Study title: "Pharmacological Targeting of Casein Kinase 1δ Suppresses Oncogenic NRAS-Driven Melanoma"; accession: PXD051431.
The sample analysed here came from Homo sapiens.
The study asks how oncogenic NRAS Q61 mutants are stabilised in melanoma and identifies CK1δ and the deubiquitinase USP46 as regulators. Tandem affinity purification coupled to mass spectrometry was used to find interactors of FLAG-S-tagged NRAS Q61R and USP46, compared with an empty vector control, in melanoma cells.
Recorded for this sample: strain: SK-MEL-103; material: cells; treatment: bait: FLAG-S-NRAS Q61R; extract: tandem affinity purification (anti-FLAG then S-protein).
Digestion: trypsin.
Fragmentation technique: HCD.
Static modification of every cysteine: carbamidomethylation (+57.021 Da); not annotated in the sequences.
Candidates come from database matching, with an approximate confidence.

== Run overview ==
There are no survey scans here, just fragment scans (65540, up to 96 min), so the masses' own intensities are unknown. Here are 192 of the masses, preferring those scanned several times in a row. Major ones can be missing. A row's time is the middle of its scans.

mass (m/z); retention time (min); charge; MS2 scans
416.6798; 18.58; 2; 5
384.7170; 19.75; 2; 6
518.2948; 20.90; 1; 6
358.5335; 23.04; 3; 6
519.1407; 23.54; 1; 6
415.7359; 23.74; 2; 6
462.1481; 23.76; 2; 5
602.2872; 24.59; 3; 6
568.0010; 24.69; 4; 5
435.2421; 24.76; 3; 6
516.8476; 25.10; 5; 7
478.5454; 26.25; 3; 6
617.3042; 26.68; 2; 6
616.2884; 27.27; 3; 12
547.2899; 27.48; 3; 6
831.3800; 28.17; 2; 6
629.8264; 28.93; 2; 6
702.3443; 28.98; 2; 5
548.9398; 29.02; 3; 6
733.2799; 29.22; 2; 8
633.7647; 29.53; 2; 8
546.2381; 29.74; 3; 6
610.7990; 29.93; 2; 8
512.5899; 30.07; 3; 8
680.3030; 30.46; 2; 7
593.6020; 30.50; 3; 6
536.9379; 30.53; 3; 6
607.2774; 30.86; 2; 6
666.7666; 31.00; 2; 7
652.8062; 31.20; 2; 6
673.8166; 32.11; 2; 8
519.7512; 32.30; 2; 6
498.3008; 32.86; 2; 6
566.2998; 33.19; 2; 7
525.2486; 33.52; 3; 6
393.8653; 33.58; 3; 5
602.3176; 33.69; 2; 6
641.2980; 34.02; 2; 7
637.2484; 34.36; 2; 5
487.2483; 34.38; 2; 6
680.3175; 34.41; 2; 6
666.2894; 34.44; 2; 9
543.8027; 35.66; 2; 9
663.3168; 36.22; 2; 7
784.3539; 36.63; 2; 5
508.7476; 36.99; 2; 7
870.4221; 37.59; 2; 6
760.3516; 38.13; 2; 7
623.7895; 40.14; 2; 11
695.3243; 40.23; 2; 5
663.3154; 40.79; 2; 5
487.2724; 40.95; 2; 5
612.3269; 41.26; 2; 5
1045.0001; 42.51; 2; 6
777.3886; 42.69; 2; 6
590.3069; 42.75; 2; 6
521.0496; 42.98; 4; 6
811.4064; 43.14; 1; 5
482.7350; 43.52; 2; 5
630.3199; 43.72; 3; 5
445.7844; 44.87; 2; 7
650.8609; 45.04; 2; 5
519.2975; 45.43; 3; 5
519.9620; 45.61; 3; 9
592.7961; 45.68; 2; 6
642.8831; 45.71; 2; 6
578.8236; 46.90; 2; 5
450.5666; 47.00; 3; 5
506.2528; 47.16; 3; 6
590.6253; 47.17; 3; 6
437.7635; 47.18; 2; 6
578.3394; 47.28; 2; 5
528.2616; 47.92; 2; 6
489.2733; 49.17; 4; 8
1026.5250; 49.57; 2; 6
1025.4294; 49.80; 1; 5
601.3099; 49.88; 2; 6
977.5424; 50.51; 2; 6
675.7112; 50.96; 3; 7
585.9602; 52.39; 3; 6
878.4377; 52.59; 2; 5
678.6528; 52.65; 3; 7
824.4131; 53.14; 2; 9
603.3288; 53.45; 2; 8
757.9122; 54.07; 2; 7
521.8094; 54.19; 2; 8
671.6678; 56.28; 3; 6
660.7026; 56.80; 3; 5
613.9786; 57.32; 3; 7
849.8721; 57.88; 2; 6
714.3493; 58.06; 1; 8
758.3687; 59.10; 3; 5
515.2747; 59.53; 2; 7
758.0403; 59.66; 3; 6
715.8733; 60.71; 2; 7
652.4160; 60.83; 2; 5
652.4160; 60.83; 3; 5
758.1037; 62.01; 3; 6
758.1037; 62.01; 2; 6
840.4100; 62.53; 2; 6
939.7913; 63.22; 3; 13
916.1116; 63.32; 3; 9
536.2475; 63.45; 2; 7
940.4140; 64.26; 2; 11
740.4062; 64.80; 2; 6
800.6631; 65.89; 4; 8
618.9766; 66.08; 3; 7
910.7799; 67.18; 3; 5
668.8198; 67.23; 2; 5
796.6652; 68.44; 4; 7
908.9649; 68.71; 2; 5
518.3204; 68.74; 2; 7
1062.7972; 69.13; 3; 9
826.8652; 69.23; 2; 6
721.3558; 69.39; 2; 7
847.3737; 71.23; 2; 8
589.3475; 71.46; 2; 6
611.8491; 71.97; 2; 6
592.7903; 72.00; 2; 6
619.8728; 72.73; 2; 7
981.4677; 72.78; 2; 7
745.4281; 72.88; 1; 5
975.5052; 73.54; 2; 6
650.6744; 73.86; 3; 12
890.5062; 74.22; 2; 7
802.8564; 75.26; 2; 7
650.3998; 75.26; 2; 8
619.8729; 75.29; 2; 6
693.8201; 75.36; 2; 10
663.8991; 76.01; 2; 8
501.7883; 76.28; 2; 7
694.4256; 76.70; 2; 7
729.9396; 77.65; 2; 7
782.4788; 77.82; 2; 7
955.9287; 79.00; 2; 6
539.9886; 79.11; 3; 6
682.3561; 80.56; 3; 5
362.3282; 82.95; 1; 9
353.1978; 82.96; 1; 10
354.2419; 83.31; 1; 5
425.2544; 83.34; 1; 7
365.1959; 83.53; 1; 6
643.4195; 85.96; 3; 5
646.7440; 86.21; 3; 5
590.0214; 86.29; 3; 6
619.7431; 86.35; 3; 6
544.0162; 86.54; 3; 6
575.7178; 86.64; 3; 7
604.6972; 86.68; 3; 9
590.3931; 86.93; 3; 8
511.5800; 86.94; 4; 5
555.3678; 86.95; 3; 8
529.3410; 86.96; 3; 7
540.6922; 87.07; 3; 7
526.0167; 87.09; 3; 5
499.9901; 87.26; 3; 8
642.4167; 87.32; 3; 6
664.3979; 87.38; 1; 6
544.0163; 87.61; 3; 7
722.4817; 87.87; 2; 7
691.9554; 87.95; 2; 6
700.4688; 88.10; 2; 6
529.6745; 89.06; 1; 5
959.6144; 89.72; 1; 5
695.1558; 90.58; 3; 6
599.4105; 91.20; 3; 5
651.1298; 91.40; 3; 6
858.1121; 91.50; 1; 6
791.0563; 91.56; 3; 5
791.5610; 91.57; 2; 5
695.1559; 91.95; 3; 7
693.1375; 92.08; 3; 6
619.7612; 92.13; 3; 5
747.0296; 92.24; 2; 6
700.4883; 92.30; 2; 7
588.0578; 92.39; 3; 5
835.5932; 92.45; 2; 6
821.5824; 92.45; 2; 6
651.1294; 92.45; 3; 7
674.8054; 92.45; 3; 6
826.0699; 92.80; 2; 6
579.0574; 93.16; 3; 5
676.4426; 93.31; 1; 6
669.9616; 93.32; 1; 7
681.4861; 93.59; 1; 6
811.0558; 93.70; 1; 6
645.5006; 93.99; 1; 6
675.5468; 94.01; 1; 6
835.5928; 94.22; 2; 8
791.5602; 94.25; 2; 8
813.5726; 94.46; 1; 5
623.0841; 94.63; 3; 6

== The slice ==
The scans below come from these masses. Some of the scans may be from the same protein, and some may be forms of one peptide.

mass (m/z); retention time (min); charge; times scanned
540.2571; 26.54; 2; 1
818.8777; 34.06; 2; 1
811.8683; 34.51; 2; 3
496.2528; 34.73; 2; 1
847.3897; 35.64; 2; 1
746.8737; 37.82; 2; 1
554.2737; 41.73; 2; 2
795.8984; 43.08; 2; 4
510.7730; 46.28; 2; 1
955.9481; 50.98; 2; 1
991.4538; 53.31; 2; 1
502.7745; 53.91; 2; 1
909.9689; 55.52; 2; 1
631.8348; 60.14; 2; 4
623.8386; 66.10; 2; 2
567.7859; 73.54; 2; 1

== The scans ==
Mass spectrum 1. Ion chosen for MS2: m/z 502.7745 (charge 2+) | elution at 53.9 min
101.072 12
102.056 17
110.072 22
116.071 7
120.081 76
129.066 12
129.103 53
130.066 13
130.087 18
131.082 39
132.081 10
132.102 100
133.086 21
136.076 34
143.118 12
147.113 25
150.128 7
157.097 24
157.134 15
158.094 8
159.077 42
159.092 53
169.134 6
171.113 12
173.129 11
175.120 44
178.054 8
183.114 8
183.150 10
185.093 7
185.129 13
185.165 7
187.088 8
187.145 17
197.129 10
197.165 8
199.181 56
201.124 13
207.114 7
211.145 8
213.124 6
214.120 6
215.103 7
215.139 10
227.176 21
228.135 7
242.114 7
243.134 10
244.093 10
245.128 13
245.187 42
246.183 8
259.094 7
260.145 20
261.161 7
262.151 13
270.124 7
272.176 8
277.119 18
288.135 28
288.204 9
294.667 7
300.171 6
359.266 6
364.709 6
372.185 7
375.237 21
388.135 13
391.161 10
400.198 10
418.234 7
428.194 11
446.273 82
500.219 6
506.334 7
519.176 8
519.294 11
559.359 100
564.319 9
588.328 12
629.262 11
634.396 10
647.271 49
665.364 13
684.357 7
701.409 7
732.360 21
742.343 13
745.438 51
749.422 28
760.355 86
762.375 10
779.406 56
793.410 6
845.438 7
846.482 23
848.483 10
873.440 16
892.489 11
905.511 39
Top hit: KMEEEILL (prob. 95%)
From: Myosin-10 (MYH10, P35580)
Peak annotations: 102.056 (imm. E) | 132.102 (y1+) | 227.176 (y2-H2O+) | 245.187 (y2+) | 260.145 (b2+) | 500.219 (b4-H2O+) | 629.262 (b5-H2O+) | 647.271 (b5+) | 732.360 (a6+) | 742.343 (b6-H2O+) | 760.355 (b6+) | 873.440 (b7+)

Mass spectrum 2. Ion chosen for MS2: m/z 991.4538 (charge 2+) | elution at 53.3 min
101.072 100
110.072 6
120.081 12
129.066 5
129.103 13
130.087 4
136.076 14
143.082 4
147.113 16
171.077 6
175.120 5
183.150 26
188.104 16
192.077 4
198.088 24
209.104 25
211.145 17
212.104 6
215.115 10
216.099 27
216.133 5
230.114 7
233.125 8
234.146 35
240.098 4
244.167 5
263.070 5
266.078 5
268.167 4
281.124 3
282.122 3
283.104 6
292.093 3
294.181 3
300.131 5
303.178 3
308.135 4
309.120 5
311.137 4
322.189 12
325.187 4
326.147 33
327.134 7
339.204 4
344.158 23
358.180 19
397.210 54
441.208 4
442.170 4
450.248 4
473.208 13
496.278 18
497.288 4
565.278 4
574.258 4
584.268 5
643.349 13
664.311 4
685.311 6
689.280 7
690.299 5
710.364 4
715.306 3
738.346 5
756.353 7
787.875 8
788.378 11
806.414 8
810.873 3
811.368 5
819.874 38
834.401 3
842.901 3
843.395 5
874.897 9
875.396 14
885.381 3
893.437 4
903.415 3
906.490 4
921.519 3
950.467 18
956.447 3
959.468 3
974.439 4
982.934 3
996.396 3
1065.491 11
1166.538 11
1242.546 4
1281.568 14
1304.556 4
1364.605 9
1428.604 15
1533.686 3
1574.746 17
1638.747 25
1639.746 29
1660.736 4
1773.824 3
Top hit: AHIQDLEEQLDEEEGAR (prob. 45%)
From: Myosin-10 (MYH10, P35580), if the peptide is right
Peak annotations: 101.072 (imm. Q) | 110.072 (imm. H) | 175.120 (y1+) | 209.104 (b2+) | 303.178 (y3+) | 322.189 (b3+) | 450.248 (b4+) | 565.278 (b5+) | 1304.556 (y11+) | 1533.686 (b13-NH3+) | 1660.736 (y14+) | 1773.824 (y15+)

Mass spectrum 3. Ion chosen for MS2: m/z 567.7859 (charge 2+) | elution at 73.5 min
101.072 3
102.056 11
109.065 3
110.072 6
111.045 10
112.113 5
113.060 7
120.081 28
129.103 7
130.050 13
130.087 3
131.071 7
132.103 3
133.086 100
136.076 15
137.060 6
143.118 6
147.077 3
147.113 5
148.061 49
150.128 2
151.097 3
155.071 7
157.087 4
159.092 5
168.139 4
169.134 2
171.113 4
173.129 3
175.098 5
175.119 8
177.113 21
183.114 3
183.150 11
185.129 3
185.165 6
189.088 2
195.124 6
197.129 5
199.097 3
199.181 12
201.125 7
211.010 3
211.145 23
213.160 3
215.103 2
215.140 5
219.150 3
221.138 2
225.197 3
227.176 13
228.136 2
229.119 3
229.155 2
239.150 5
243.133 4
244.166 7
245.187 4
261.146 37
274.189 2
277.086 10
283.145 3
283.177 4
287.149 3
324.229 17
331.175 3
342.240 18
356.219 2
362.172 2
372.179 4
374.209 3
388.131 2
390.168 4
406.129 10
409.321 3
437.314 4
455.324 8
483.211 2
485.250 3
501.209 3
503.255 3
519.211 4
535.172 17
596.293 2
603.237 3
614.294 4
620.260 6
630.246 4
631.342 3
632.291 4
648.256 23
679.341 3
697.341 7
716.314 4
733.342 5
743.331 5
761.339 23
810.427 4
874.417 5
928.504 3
Top hit: M[+15.9949]EEEILLLE (prob. 99%)
From: Myosin-10 (MYH10, P35580)
Peak annotations: 102.056 (imm. E) | 130.050 (y1-H2O+) | 148.061 (y1+) | 243.133 (y2-H2O+) | 261.146 (y2+) | 277.086 (b2+) | 356.219 (y3-H2O+) | 372.179 (internal-EEI) | 406.129 (b3+) | 535.172 (b4+) | 620.260 (a5+) | 630.246 (b5-H2O+) | 648.256 (b5+) | 697.341 (b6-CH4SO+) | 733.342 (a6+) | 743.331 (b6-H2O+) | 761.339 (b6+) | 810.427 (b7-CH4SO+) | 874.417 (b7+)

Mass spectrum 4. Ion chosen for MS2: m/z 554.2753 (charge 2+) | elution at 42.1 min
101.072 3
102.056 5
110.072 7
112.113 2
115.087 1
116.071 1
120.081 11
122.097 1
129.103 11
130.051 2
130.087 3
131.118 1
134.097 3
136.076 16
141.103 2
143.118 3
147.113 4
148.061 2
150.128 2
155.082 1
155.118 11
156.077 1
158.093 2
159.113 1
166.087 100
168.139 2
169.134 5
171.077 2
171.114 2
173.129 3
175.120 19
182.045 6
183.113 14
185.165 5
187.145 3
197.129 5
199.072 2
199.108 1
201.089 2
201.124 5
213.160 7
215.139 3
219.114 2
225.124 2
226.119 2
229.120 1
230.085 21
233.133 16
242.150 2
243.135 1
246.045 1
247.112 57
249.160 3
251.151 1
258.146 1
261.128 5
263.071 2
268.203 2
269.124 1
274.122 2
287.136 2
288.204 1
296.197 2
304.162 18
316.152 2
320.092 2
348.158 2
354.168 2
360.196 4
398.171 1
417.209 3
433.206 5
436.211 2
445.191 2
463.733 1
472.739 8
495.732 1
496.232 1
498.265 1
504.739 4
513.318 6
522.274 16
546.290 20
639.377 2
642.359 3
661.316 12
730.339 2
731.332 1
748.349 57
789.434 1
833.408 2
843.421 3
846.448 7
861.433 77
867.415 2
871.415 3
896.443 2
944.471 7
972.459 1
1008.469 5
Top hit: VM[+15.9949]ISDLEER (prob. 99%)
From: Myosin-10 (MYH10, P35580)
Peak annotations: 102.056 (imm. E) | 158.093 (y1-NH3+) | 173.129 (internal-IS-CO) | 175.120 (y1+) | 183.113 (b2-CH4SO+) | 201.124 (internal-IS) | 215.139 (internal-LE-CO) | 219.114 (a2+) | 225.124 (internal-LE-H2O) | 229.120 (internal-DL) | 233.133 (internal-M[+15.9949]I-CO) | 243.135 (internal-LE) | 247.112 (b2+) | 261.128 (internal-M[+15.9949]I) | 287.136 (y2-NH3+) | 296.197 (b3-CH4SO+) | 304.162 (y2+) | 316.152 (internal-ISD) | 348.158 (internal-M[+15.9949]IS) | 360.196 (b3+) | 433.206 (y3+) | 445.191 (internal-SDLE) | 472.739 (y8-CH4SO++) | 495.732 (y8-H2O++) | 496.232 (y8-H2O++ 13C) | 504.739 (y8++) | 522.274 (precursor-CH4SO++) | 546.290 (y4+) | 661.316 (y5+) | 730.339 (y6-H2O+) | 748.349 (y6+) | 843.421 (y7-H2O+) | 861.433 (y7+) | 944.471 (y8-CH4SO+) | 1008.469 (y8+)

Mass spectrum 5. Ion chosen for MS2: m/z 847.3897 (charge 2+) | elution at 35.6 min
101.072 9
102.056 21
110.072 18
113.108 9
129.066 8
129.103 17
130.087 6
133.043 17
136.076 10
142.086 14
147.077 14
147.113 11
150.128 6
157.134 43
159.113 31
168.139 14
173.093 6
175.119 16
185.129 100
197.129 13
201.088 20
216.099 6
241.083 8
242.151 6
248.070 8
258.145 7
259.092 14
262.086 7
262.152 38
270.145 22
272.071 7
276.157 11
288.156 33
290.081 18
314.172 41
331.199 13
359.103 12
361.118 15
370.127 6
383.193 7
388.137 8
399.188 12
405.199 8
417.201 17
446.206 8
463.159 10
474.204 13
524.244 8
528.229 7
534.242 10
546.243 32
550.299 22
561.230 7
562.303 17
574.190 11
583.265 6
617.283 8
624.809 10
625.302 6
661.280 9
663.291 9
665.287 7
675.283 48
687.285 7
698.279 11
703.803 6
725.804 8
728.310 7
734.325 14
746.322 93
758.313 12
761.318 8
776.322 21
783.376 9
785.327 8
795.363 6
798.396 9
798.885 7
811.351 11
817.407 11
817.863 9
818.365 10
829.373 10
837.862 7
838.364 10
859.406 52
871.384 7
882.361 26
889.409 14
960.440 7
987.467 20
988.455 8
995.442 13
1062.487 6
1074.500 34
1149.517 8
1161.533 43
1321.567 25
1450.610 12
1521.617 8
Top hit: IAECSSQLAEEEEKA (prob. 98%)
From: Myosin-10 (MYH10, P35580)
Peak annotations: 101.072 (imm. Q) | 102.056 (imm. E) | 133.043 (imm. C(cam)) | 157.134 (a2+) | 185.129 (b2+) | 314.172 (b3+) | 361.118 (internal-AEC) | 370.127 (internal-EEE-H2O) | 388.137 (internal-EEE) | 446.206 (a4+) | 463.159 (internal-CSSQ) | 474.204 (b4+) | 561.230 (b5+) | 734.325 (y6+) | 746.322 (y13-H2O++) | 758.313 (b7-H2O+) | 776.322 (b7+) | 838.364 (precursor-H2O++) | 871.384 (b8-H2O+) | 889.409 (b8+) | 960.440 (b9+)

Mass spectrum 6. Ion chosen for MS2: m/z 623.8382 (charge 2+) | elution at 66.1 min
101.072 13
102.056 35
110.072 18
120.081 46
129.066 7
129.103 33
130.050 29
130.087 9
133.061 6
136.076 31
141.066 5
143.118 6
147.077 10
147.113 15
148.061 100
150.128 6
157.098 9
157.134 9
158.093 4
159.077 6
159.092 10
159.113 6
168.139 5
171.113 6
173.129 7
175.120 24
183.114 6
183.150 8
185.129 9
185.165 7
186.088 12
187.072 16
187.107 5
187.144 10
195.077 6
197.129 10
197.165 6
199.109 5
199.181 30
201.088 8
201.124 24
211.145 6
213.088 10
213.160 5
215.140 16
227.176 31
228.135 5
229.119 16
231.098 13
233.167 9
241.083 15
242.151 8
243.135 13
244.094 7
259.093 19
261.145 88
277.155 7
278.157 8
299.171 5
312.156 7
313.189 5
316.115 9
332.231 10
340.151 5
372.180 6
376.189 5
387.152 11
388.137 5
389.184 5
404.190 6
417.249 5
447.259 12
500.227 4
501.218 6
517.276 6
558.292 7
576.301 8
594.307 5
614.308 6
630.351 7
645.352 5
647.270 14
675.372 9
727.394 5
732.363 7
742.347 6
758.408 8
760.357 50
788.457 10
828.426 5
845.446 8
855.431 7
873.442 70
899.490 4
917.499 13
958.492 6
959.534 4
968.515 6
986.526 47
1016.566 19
Relative to scan 1, the neutral mass is about 242.13 Da heavier. Shared peaks include that scan's b5+, b6+ and b7+.
Top hit: KMEEEILLLE (prob. 99%)
From: Myosin-10 (MYH10, P35580)
Peak annotations: 102.056 (imm. E) | 130.050 (y1-H2O+) | 148.061 (y1+) | 243.135 (y2-H2O+) | 261.145 (y2+) | 372.180 (internal-EEI) | 388.137 (internal-EEE) | 389.184 (b3+) | 501.218 (internal-EEEI) | 647.270 (b5+) | 732.363 (a6+) | 742.347 (b6-H2O+) | 760.357 (b6+) | 845.446 (a7+) | 855.431 (b7-H2O+) | 873.442 (b7+) | 968.515 (b8-H2O+) | 986.526 (b8+)

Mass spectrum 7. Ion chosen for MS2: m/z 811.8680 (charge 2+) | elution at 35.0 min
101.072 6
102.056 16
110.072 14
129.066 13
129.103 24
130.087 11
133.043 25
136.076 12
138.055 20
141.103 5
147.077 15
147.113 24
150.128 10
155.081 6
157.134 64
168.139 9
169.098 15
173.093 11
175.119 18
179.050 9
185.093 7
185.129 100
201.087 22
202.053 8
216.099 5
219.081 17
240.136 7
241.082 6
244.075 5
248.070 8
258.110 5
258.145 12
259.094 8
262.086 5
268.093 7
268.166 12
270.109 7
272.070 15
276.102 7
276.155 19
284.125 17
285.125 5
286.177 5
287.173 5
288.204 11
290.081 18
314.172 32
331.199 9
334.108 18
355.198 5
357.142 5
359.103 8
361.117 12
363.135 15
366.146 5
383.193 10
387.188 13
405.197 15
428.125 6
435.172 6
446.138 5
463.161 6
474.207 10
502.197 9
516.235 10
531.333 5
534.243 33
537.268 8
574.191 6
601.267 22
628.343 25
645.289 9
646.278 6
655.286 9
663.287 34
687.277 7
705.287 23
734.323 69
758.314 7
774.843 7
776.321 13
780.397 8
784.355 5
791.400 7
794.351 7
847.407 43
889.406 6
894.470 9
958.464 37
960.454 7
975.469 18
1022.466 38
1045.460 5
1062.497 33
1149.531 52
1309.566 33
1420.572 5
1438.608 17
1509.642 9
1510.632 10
Compared with scan 5, this peptide measures about 71.04 Da lighter. Recurring here: that scan's b2+, b3+, b4+, b7+, b8+ and b9+. Shifted by that mass: scan 5's y6+ to 663.287 (y5+ here).
Top hit: IAECSSQLAEEEEK (prob. 99%)
From: Myosin-10 (MYH10, P35580)
Peak annotations: 101.072 (imm. Q) | 102.056 (imm. E) | 129.103 (y1-H2O+) | 130.087 (y1-NH3+) | 133.043 (imm. C(cam)) | 147.113 (y1+) | 157.134 (a2+) | 173.093 (internal-AE-CO) | 185.129 (b2+) | 201.087 (internal-AE) | 216.099 (internal-SQ) | 241.082 (internal-EE-H2O) | 248.070 (internal-CS) | 258.145 (y2-H2O+) | 259.094 (internal-EE) | 262.086 (internal-EC-CO) | 272.070 (internal-EC-H2O) | 276.155 (y2+) | 286.177 (a3+) | 290.081 (internal-EC) | 314.172 (b3+) | 361.117 (internal-AEC) | 387.188 (y3-H2O+) | 405.197 (y3+) | 463.161 (internal-CSSQ) | 474.207 (b4+) | 516.235 (y4-H2O+) | 534.243 (y4+) | 646.278 (y11-H2O++) | 655.286 (y11++) | 663.287 (y5+) | 734.323 (y6+) | 758.314 (b7-H2O+) | 776.321 (b7+) | 847.407 (y7+) | 889.406 (b8+) | 960.454 (b9+) | 975.469 (y8+) | 1045.460 (y9-NH3+) | 1062.497 (y9+) | 1149.531 (y10+) | 1309.566 (y11+) | 1438.608 (y12+) | 1509.642 (y13+)

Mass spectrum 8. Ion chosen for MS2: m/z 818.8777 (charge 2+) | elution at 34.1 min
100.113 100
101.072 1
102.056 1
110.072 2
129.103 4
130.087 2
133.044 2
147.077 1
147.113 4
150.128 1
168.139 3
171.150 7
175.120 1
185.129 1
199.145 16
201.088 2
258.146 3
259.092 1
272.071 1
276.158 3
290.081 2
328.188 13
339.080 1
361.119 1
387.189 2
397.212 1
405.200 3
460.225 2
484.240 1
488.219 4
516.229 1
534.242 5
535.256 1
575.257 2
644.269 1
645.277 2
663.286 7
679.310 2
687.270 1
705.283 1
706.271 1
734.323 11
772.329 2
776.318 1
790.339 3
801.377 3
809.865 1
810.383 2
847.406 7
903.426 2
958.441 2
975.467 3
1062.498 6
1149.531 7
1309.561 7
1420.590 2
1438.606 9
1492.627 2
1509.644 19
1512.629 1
Top hit: not identified

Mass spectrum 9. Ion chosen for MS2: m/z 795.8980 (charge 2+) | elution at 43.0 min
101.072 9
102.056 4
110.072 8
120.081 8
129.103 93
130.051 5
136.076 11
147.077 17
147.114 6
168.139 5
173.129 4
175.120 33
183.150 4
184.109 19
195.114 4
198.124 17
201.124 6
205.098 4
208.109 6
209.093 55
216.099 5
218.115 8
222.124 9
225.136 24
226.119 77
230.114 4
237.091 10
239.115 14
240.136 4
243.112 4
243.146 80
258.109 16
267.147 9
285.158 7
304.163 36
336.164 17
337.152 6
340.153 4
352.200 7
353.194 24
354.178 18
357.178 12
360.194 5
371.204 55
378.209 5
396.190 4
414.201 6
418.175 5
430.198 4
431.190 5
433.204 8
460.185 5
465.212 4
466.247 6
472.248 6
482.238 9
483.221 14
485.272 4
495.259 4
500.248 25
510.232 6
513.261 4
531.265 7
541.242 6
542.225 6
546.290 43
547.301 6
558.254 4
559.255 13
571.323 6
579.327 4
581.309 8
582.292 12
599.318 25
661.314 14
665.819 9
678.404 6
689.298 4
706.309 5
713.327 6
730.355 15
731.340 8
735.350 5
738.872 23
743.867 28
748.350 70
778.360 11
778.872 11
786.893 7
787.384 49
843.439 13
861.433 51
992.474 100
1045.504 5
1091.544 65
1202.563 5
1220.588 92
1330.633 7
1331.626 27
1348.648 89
Relative to scan 4, the neutral mass is about 483.25 Da heavier. The peaks in common include that scan's y1+, y2+, y3+, y4+, y5+, y6+ and y7+. Shifted by that mass: scan 4's b2+ to 730.355 (b6+ here), b3+ to 843.439 (b7+ here).
Top hit: NKQEVMISDLEER (prob. 99%)
From: Myosin-10 (MYH10, P35580)
Peak annotations: 101.072 (imm. Q) | 102.056 (imm. E) | 173.129 (internal-IS-CO) | 175.120 (y1+) | 201.124 (internal-IS) | 225.136 (b2-H2O+) | 226.119 (b2-NH3+) | 230.114 (internal-QE-CO) | 243.146 (b2+) | 258.109 (internal-QE) | 304.163 (y2+) | 353.194 (b3-H2O+) | 354.178 (b3-NH3+) | 357.178 (internal-QEV) | 371.204 (b3+) | 433.204 (y3+) | 482.238 (b4-H2O+) | 483.221 (b4-NH3+) | 485.272 (internal-KQEV) | 500.248 (b4+) | 546.290 (y4+) | 571.323 (a5+) | 581.309 (b5-H2O+) | 582.292 (b5-NH3+) | 599.318 (b5+) | 661.314 (y5+) | 665.819 (y11-H2O++) | 713.327 (b6-NH3+) | 730.355 (b6+) | 738.872 (y12++) | 748.350 (y6+) | 786.893 (precursor-H2O++) | 787.384 (precursor-NH3++) | 843.439 (b7+) | 861.433 (y7+) | 992.474 (y8+) | 1045.504 (b9+) | 1091.544 (y9+) | 1220.588 (y10+) | 1330.633 (y11-H2O+) | 1331.626 (y11-NH3+) | 1348.648 (y11+)

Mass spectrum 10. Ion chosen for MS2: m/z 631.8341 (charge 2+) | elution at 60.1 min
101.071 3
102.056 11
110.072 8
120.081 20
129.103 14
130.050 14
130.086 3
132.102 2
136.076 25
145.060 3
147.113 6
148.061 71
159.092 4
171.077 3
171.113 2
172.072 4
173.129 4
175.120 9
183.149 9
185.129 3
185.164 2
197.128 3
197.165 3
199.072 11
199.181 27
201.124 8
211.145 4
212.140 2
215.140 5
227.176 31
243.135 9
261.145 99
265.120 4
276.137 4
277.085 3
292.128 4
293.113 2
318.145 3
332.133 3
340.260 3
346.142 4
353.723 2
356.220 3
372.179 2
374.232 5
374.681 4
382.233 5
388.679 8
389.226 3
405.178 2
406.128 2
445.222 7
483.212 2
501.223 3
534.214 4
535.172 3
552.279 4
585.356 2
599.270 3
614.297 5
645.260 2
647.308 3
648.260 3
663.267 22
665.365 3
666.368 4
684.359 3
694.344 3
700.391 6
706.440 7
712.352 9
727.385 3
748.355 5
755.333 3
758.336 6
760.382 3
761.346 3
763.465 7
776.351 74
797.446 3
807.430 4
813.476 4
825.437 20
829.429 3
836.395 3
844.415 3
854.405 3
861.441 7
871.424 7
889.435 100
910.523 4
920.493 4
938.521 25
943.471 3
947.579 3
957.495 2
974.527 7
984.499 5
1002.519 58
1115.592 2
Relative to scan 6, the neutral mass is about 15.99 Da heavier. Recurring here: that scan's y1+ and y2+. Shifted by that mass: that scan's b3+ to 405.178, b5+ to 663.267, b6+ to 776.351, b7+ to 889.435, b8+ to 1002.519.
Top hit: KM[+15.9949]EEEILLLE (prob. 99%)
From: Myosin-10 (MYH10, P35580)
Peak annotations: 102.056 (imm. E) | 130.050 (y1-H2O+) | 148.061 (y1+) | 199.181 (internal-IL-CO) | 212.140 (b2-CH4SO+) | 227.176 (internal-IL) | 243.135 (y2-H2O+) | 261.145 (y2+) | 276.137 (b2+) | 277.085 (internal-M[+15.9949]E) | 340.260 (internal-ILL) | 356.220 (y3-H2O+) | 372.179 (internal-EEI) | 374.232 (y3+) | 388.679 (b6++) | 405.178 (b3+) | 406.128 (internal-M[+15.9949]EE) | 445.222 (b7++) | 501.223 (internal-EEEI) | 535.172 (internal-M[+15.9949]EEE) | 599.270 (b5-CH4SO+) | 645.260 (b5-H2O+) | 663.267 (b5+) | 712.352 (b6-CH4SO+) | 748.355 (a6+) | 758.336 (b6-H2O+) | 776.351 (b6+) | 825.437 (b7-CH4SO+) | 861.441 (a7+) | 871.424 (b7-H2O+) | 889.435 (b7+) | 938.521 (b8-CH4SO+) | 974.527 (a8+) | 1002.519 (b8+)

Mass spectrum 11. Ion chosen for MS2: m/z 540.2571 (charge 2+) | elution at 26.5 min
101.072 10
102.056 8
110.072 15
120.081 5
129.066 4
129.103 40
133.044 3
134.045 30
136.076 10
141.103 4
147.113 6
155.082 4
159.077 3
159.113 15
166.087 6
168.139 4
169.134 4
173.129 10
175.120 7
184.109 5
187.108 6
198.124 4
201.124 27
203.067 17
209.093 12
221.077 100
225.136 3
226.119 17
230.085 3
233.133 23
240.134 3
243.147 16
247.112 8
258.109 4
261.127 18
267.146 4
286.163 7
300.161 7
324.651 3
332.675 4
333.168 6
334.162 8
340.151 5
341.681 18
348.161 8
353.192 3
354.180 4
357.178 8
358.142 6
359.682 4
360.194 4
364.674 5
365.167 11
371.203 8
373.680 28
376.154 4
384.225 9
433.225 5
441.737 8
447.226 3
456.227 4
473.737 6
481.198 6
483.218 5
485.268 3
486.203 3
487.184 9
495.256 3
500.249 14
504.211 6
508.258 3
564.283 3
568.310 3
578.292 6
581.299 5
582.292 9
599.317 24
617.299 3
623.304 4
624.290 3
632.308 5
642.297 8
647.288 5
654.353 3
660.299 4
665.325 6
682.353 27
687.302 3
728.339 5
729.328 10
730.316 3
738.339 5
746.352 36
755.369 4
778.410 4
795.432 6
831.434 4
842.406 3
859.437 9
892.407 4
Against scan 9, the neutral mass is about 511.28 Da lighter. The peaks in common include scan 9's b2+, b3+, b4+ and b5+. Shifted by that mass: scan 9's y8+ to 481.198 (y4+ here).
Top hit: NKQEVM[+15.9949]ISD (prob. 99%)
From: Myosin-10 (MYH10, P35580)
Peak annotations: 101.072 (imm. Q) | 102.056 (imm. E) | 134.045 (y1+) | 173.129 (internal-IS-CO) | 201.124 (internal-IS) | 203.067 (y2-H2O+) | 221.077 (y2+) | 225.136 (b2-H2O+) | 226.119 (b2-NH3+) | 233.133 (internal-M[+15.9949]I-CO) | 243.147 (b2+) | 247.112 (internal-VM[+15.9949]) | 258.109 (internal-QE) | 261.127 (internal-M[+15.9949]I) | 300.161 (b5++) | 334.162 (y3+) | 348.161 (internal-M[+15.9949]IS) | 353.192 (b3-H2O+) | 354.180 (b3-NH3+) | 357.178 (internal-QEV) | 358.142 (internal-EVM[+15.9949]-H2O) | 360.194 (internal-VM[+15.9949]I) | 364.674 (b6-H2O++) | 365.167 (b6-NH3++) | 371.203 (b3+) | 373.680 (b6++) | 376.154 (internal-EVM[+15.9949]) | 447.226 (internal-VM[+15.9949]IS) | 473.737 (b8++) | 481.198 (y4+) | 483.218 (b4-NH3+) | 500.249 (b4+) | 504.211 (internal-QEVM[+15.9949]) | 508.258 (precursor-CH4SO++) | 582.292 (b5-NH3+) | 599.317 (b5+) | 682.353 (b6-CH4SO+) | 728.339 (b6-H2O+) | 729.328 (b6-NH3+) | 746.352 (b6+) | 842.406 (b7-NH3+) | 859.437 (b7+)

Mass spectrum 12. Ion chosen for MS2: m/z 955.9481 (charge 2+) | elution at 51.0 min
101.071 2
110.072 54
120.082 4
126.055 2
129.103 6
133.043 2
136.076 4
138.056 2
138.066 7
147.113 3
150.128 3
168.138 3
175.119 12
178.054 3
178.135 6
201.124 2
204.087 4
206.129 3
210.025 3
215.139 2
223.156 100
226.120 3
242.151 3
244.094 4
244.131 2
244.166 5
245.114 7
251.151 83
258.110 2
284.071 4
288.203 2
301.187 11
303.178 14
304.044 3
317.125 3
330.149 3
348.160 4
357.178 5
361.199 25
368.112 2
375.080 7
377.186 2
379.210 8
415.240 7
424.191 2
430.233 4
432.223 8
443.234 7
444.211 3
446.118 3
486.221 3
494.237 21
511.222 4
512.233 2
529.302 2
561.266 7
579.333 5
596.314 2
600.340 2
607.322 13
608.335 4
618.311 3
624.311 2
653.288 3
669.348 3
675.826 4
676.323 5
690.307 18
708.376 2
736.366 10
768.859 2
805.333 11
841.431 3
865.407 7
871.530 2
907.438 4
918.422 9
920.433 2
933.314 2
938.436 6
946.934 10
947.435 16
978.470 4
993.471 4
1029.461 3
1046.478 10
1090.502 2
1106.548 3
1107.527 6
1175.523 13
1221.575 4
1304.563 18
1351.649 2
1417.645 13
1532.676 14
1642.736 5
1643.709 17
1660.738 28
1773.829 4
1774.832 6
Top hit: HIQDLEEQLDEEEGAR (prob. 99%)
From: Myosin-10 (MYH10, P35580)
Peak annotations: 101.071 (imm. Q) | 110.072 (imm. H) | 175.119 (y1+) | 223.156 (a2+) | 242.151 (internal-IQ) | 244.094 (internal-QD) | 251.151 (b2+) | 258.110 (internal-EQ) | 303.178 (y3+) | 357.178 (internal-IQD) | 361.199 (b3-H2O+) | 379.210 (b3+) | 432.223 (y4+) | 486.221 (internal-QDLE) | 494.237 (b4+) | 561.266 (y5+) | 607.322 (b5+) | 690.307 (y6+) | 736.366 (b6+) | 805.333 (y7+) | 865.407 (b7+) | 918.422 (y8+) | 946.934 (precursor-H2O++) | 947.435 (precursor-NH3++) | 993.471 (b8+) | 1029.461 (y9-NH3+) | 1046.478 (y9+) | 1106.548 (b9+) | 1175.523 (y10+) | 1221.575 (b10+) | 1304.563 (y11+) | 1417.645 (y12+) | 1532.676 (y13+) | 1642.736 (y14-H2O+) | 1643.709 (y14-NH3+) | 1660.738 (y14+) | 1773.829 (y15+) | 1774.832 (y15+ 13C)

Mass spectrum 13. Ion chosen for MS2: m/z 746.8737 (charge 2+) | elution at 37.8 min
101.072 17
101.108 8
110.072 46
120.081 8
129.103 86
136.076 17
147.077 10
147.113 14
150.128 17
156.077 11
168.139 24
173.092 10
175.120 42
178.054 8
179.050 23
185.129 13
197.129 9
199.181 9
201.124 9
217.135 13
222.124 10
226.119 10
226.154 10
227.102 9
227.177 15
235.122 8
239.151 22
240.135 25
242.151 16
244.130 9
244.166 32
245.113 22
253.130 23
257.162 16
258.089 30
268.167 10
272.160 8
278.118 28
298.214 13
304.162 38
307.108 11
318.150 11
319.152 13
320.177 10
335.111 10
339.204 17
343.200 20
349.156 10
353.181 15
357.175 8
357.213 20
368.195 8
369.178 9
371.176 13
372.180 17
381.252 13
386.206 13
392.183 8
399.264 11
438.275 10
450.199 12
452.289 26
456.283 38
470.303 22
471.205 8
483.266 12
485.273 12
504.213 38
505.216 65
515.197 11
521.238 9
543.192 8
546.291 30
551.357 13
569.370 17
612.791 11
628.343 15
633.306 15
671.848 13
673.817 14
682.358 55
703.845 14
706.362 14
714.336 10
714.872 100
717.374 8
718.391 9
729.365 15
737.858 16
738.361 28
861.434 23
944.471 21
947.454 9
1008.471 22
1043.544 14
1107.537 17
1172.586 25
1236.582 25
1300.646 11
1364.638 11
Against scan 4, the neutral mass is about 385.20 Da heavier. Shared peaks include that scan's y1+, y2+, y4+, y7+ and y8+.
Top hit: KQEVM[+15.9949]ISDLEER (prob. 99%)
From: Myosin-10 (MYH10, P35580)
Peak annotations: 101.072 (imm. Q) | 101.108 (a1+) | 175.120 (y1+) | 239.151 (b2-H2O+) | 240.135 (b2-NH3+) | 257.162 (b2+) | 304.162 (y2+) | 368.195 (b3-H2O+) | 369.178 (b3-NH3+) | 372.180 (internal-LEE) | 386.206 (b3+) | 485.273 (b4+) | 504.213 (internal-QEVM[+15.9949]) | 546.291 (y4+) | 673.817 (y11-H2O++) | 714.872 (precursor-CH4SO++) | 738.361 (precursor-NH3++) | 861.434 (y7+) | 944.471 (y8-CH4SO+) | 947.454 (b8+) | 1008.471 (y8+) | 1043.544 (y9-CH4SO+) | 1107.537 (y9+) | 1172.586 (y10-CH4SO+) | 1236.582 (y10+) | 1300.646 (y11-CH4SO+) | 1364.638 (y11+)

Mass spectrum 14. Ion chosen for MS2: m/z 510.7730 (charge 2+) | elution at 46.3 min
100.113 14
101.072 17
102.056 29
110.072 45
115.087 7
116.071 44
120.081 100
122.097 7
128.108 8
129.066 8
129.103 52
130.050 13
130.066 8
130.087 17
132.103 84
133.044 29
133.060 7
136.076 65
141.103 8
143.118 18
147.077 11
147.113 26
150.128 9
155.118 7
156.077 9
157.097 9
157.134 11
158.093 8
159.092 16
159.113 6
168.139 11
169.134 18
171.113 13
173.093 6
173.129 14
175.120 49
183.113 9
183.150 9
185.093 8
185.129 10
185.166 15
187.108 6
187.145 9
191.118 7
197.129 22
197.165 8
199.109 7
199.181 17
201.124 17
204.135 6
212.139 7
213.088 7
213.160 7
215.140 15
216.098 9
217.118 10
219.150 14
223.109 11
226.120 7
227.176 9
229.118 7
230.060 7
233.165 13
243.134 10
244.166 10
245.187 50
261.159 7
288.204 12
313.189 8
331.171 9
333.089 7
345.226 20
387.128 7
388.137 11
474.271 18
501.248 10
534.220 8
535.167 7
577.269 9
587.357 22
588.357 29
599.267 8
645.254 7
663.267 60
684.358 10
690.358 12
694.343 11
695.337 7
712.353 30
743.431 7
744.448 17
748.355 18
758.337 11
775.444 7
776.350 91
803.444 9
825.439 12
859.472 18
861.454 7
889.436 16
Relative to scan 1, the neutral mass is about 16.00 Da heavier. Shared peaks include scan 1's y1+ and y2+. Shifted by that mass: scan 1's b5+ to 663.267, b6+ to 776.350, b7+ to 889.436.
Top hit: KM[+15.9949]EEEILL (prob. 95%)
From: Myosin-10 (MYH10, P35580)
Peak annotations: 102.056 (imm. E) | 132.103 (y1+) | 212.139 (b2-CH4SO+) | 227.176 (y2-H2O+) | 245.187 (y2+) | 534.220 (b4+) | 599.267 (b5-CH4SO+) | 645.254 (b5-H2O+) | 663.267 (b5+) | 712.353 (b6-CH4SO+) | 748.355 (a6+) | 758.337 (b6-H2O+) | 776.350 (b6+) | 825.439 (b7-CH4SO+) | 889.436 (b7+)

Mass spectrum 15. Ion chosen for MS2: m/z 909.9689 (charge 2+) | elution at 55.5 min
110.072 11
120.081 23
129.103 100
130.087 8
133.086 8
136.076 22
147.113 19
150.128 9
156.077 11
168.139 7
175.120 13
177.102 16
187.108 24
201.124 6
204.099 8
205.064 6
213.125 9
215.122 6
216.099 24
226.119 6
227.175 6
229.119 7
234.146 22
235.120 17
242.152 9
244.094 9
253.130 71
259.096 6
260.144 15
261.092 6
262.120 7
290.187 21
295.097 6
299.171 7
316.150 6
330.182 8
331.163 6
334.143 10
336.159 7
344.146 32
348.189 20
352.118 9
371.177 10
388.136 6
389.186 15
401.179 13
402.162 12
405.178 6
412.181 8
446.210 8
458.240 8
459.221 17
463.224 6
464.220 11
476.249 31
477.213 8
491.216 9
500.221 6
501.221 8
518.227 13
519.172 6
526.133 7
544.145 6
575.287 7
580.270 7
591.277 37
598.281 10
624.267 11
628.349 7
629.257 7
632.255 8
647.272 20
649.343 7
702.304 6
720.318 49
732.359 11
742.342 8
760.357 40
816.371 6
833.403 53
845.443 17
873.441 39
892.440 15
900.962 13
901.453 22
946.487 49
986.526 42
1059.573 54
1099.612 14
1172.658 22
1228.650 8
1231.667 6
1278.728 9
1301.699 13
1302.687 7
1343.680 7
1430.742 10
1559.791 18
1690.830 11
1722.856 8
Compared with scan 6, the neutral mass is about 572.26 Da heavier. The peaks in common include that scan's b3+, b5+, b6+, b7+ and b8+. Shifted by that mass: scan 6's y1+ to 720.318 (y6+ here), y2+ to 833.403 (y7+ here).
Top hit: KMEEEILLLEDQNSK (prob. 99%)
From: Myosin-10 (MYH10, P35580)
Peak annotations: 129.103 (y1-H2O+) | 130.087 (y1-NH3+) | 147.113 (y1+) | 216.099 (internal-DQ-CO) | 227.175 (internal-IL) | 234.146 (y2+) | 244.094 (internal-DQ) | 260.144 (b2+) | 261.092 (internal-ME) | 330.182 (y3-H2O+) | 331.163 (y3-NH3+) | 348.189 (y3+) | 371.177 (b3-H2O+) | 388.136 (internal-EEE) | 389.186 (b3+) | 458.240 (y4-H2O+) | 459.221 (y4-NH3+) | 476.249 (y4+) | 500.221 (b4-H2O+) | 501.221 (internal-EEEI) | 518.227 (b4+) | 591.277 (y5+) | 629.257 (b5-H2O+) | 647.272 (b5+) | 702.304 (y6-H2O+) | 720.318 (y6+) | 732.359 (a6+) | 742.342 (b6-H2O+) | 760.357 (b6+) | 816.371 (y7-NH3+) | 833.403 (y7+) | 845.443 (a7+) | 873.441 (b7+) | 900.962 (precursor-H2O++) | 901.453 (precursor-NH3++) | 946.487 (y8+) | 986.526 (b8+) | 1059.573 (y9+) | 1099.612 (b9+) | 1172.658 (y10+) | 1228.650 (b10+) | 1301.699 (y11+) | 1343.680 (b11+) | 1430.742 (y12+) | 1559.791 (y13+) | 1690.830 (y14+)

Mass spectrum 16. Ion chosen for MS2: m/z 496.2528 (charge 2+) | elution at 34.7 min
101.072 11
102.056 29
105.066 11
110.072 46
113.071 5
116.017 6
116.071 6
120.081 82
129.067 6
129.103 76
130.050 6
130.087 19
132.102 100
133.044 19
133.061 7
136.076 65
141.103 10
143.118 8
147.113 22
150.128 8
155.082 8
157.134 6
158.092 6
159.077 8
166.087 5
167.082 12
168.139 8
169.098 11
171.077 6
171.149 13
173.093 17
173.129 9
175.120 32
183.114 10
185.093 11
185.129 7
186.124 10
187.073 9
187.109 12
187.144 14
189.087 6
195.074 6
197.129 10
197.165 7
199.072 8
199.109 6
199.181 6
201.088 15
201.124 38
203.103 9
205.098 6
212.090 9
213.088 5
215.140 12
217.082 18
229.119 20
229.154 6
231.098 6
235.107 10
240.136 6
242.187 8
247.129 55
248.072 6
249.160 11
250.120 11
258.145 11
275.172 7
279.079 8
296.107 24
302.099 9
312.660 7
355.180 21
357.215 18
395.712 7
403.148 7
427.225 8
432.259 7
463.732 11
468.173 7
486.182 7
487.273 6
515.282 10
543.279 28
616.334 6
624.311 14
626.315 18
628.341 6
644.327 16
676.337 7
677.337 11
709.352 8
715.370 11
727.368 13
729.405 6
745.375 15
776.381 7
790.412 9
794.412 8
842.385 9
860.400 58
Top hit: KLDGETTDL (prob. 99%)
From: Myosin-10 (MYH10, P35580)
Peak annotations: 102.056 (imm. E) | 132.102 (y1+) | 199.109 (b4-NH3++) | 229.119 (y2-H2O+) | 242.187 (b2+) | 247.129 (y2+) | 302.099 (internal-DGE) | 357.215 (b3+) | 403.148 (internal-DGET) | 515.282 (a5+) | 543.279 (b5+) | 616.334 (a6+) | 626.315 (b6-H2O+) | 644.327 (b6+) | 727.368 (b7-H2O+) | 745.375 (b7+) | 842.385 (b8-H2O+) | 860.400 (b8+)

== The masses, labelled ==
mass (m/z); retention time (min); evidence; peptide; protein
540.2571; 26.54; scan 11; NKQEVM[+15.9949]ISD; MYH10
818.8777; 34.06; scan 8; not assigned; -
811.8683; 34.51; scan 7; IAECSSQLAEEEEK; MYH10
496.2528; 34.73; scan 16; KLDGETTDL; MYH10
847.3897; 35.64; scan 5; IAECSSQLAEEEEKA; MYH10
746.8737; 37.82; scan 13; KQEVM[+15.9949]ISDLEER; MYH10
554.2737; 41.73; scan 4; VM[+15.9949]ISDLEER; MYH10
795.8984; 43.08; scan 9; NKQEVMISDLEER; MYH10
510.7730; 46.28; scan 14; KM[+15.9949]EEEILL; MYH10
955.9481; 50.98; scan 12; HIQDLEEQLDEEEGAR; MYH10
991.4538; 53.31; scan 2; AHIQDLEEQLDEEEGAR (only a guess); MYH10, if the peptide is right
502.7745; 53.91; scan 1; KMEEEILL; MYH10
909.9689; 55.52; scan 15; KMEEEILLLEDQNSK; MYH10
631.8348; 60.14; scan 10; KM[+15.9949]EEEILLLE; MYH10
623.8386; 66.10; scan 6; KMEEEILLLE; MYH10
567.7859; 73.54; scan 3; M[+15.9949]EEEILLLE; MYH10

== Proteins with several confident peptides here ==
- Scans 1, 3, 4, 5, 6, 7, 9, 10, 11, 12, 13, 14, 15 and 16: 12 peptides of Myosin-10 (MYH10, P35580). These scans cover residues 951-966, 982-996, 1008-1022, 1030-1042 and 1059-1067 of its 1976 residues. Scan 2 may belong here too.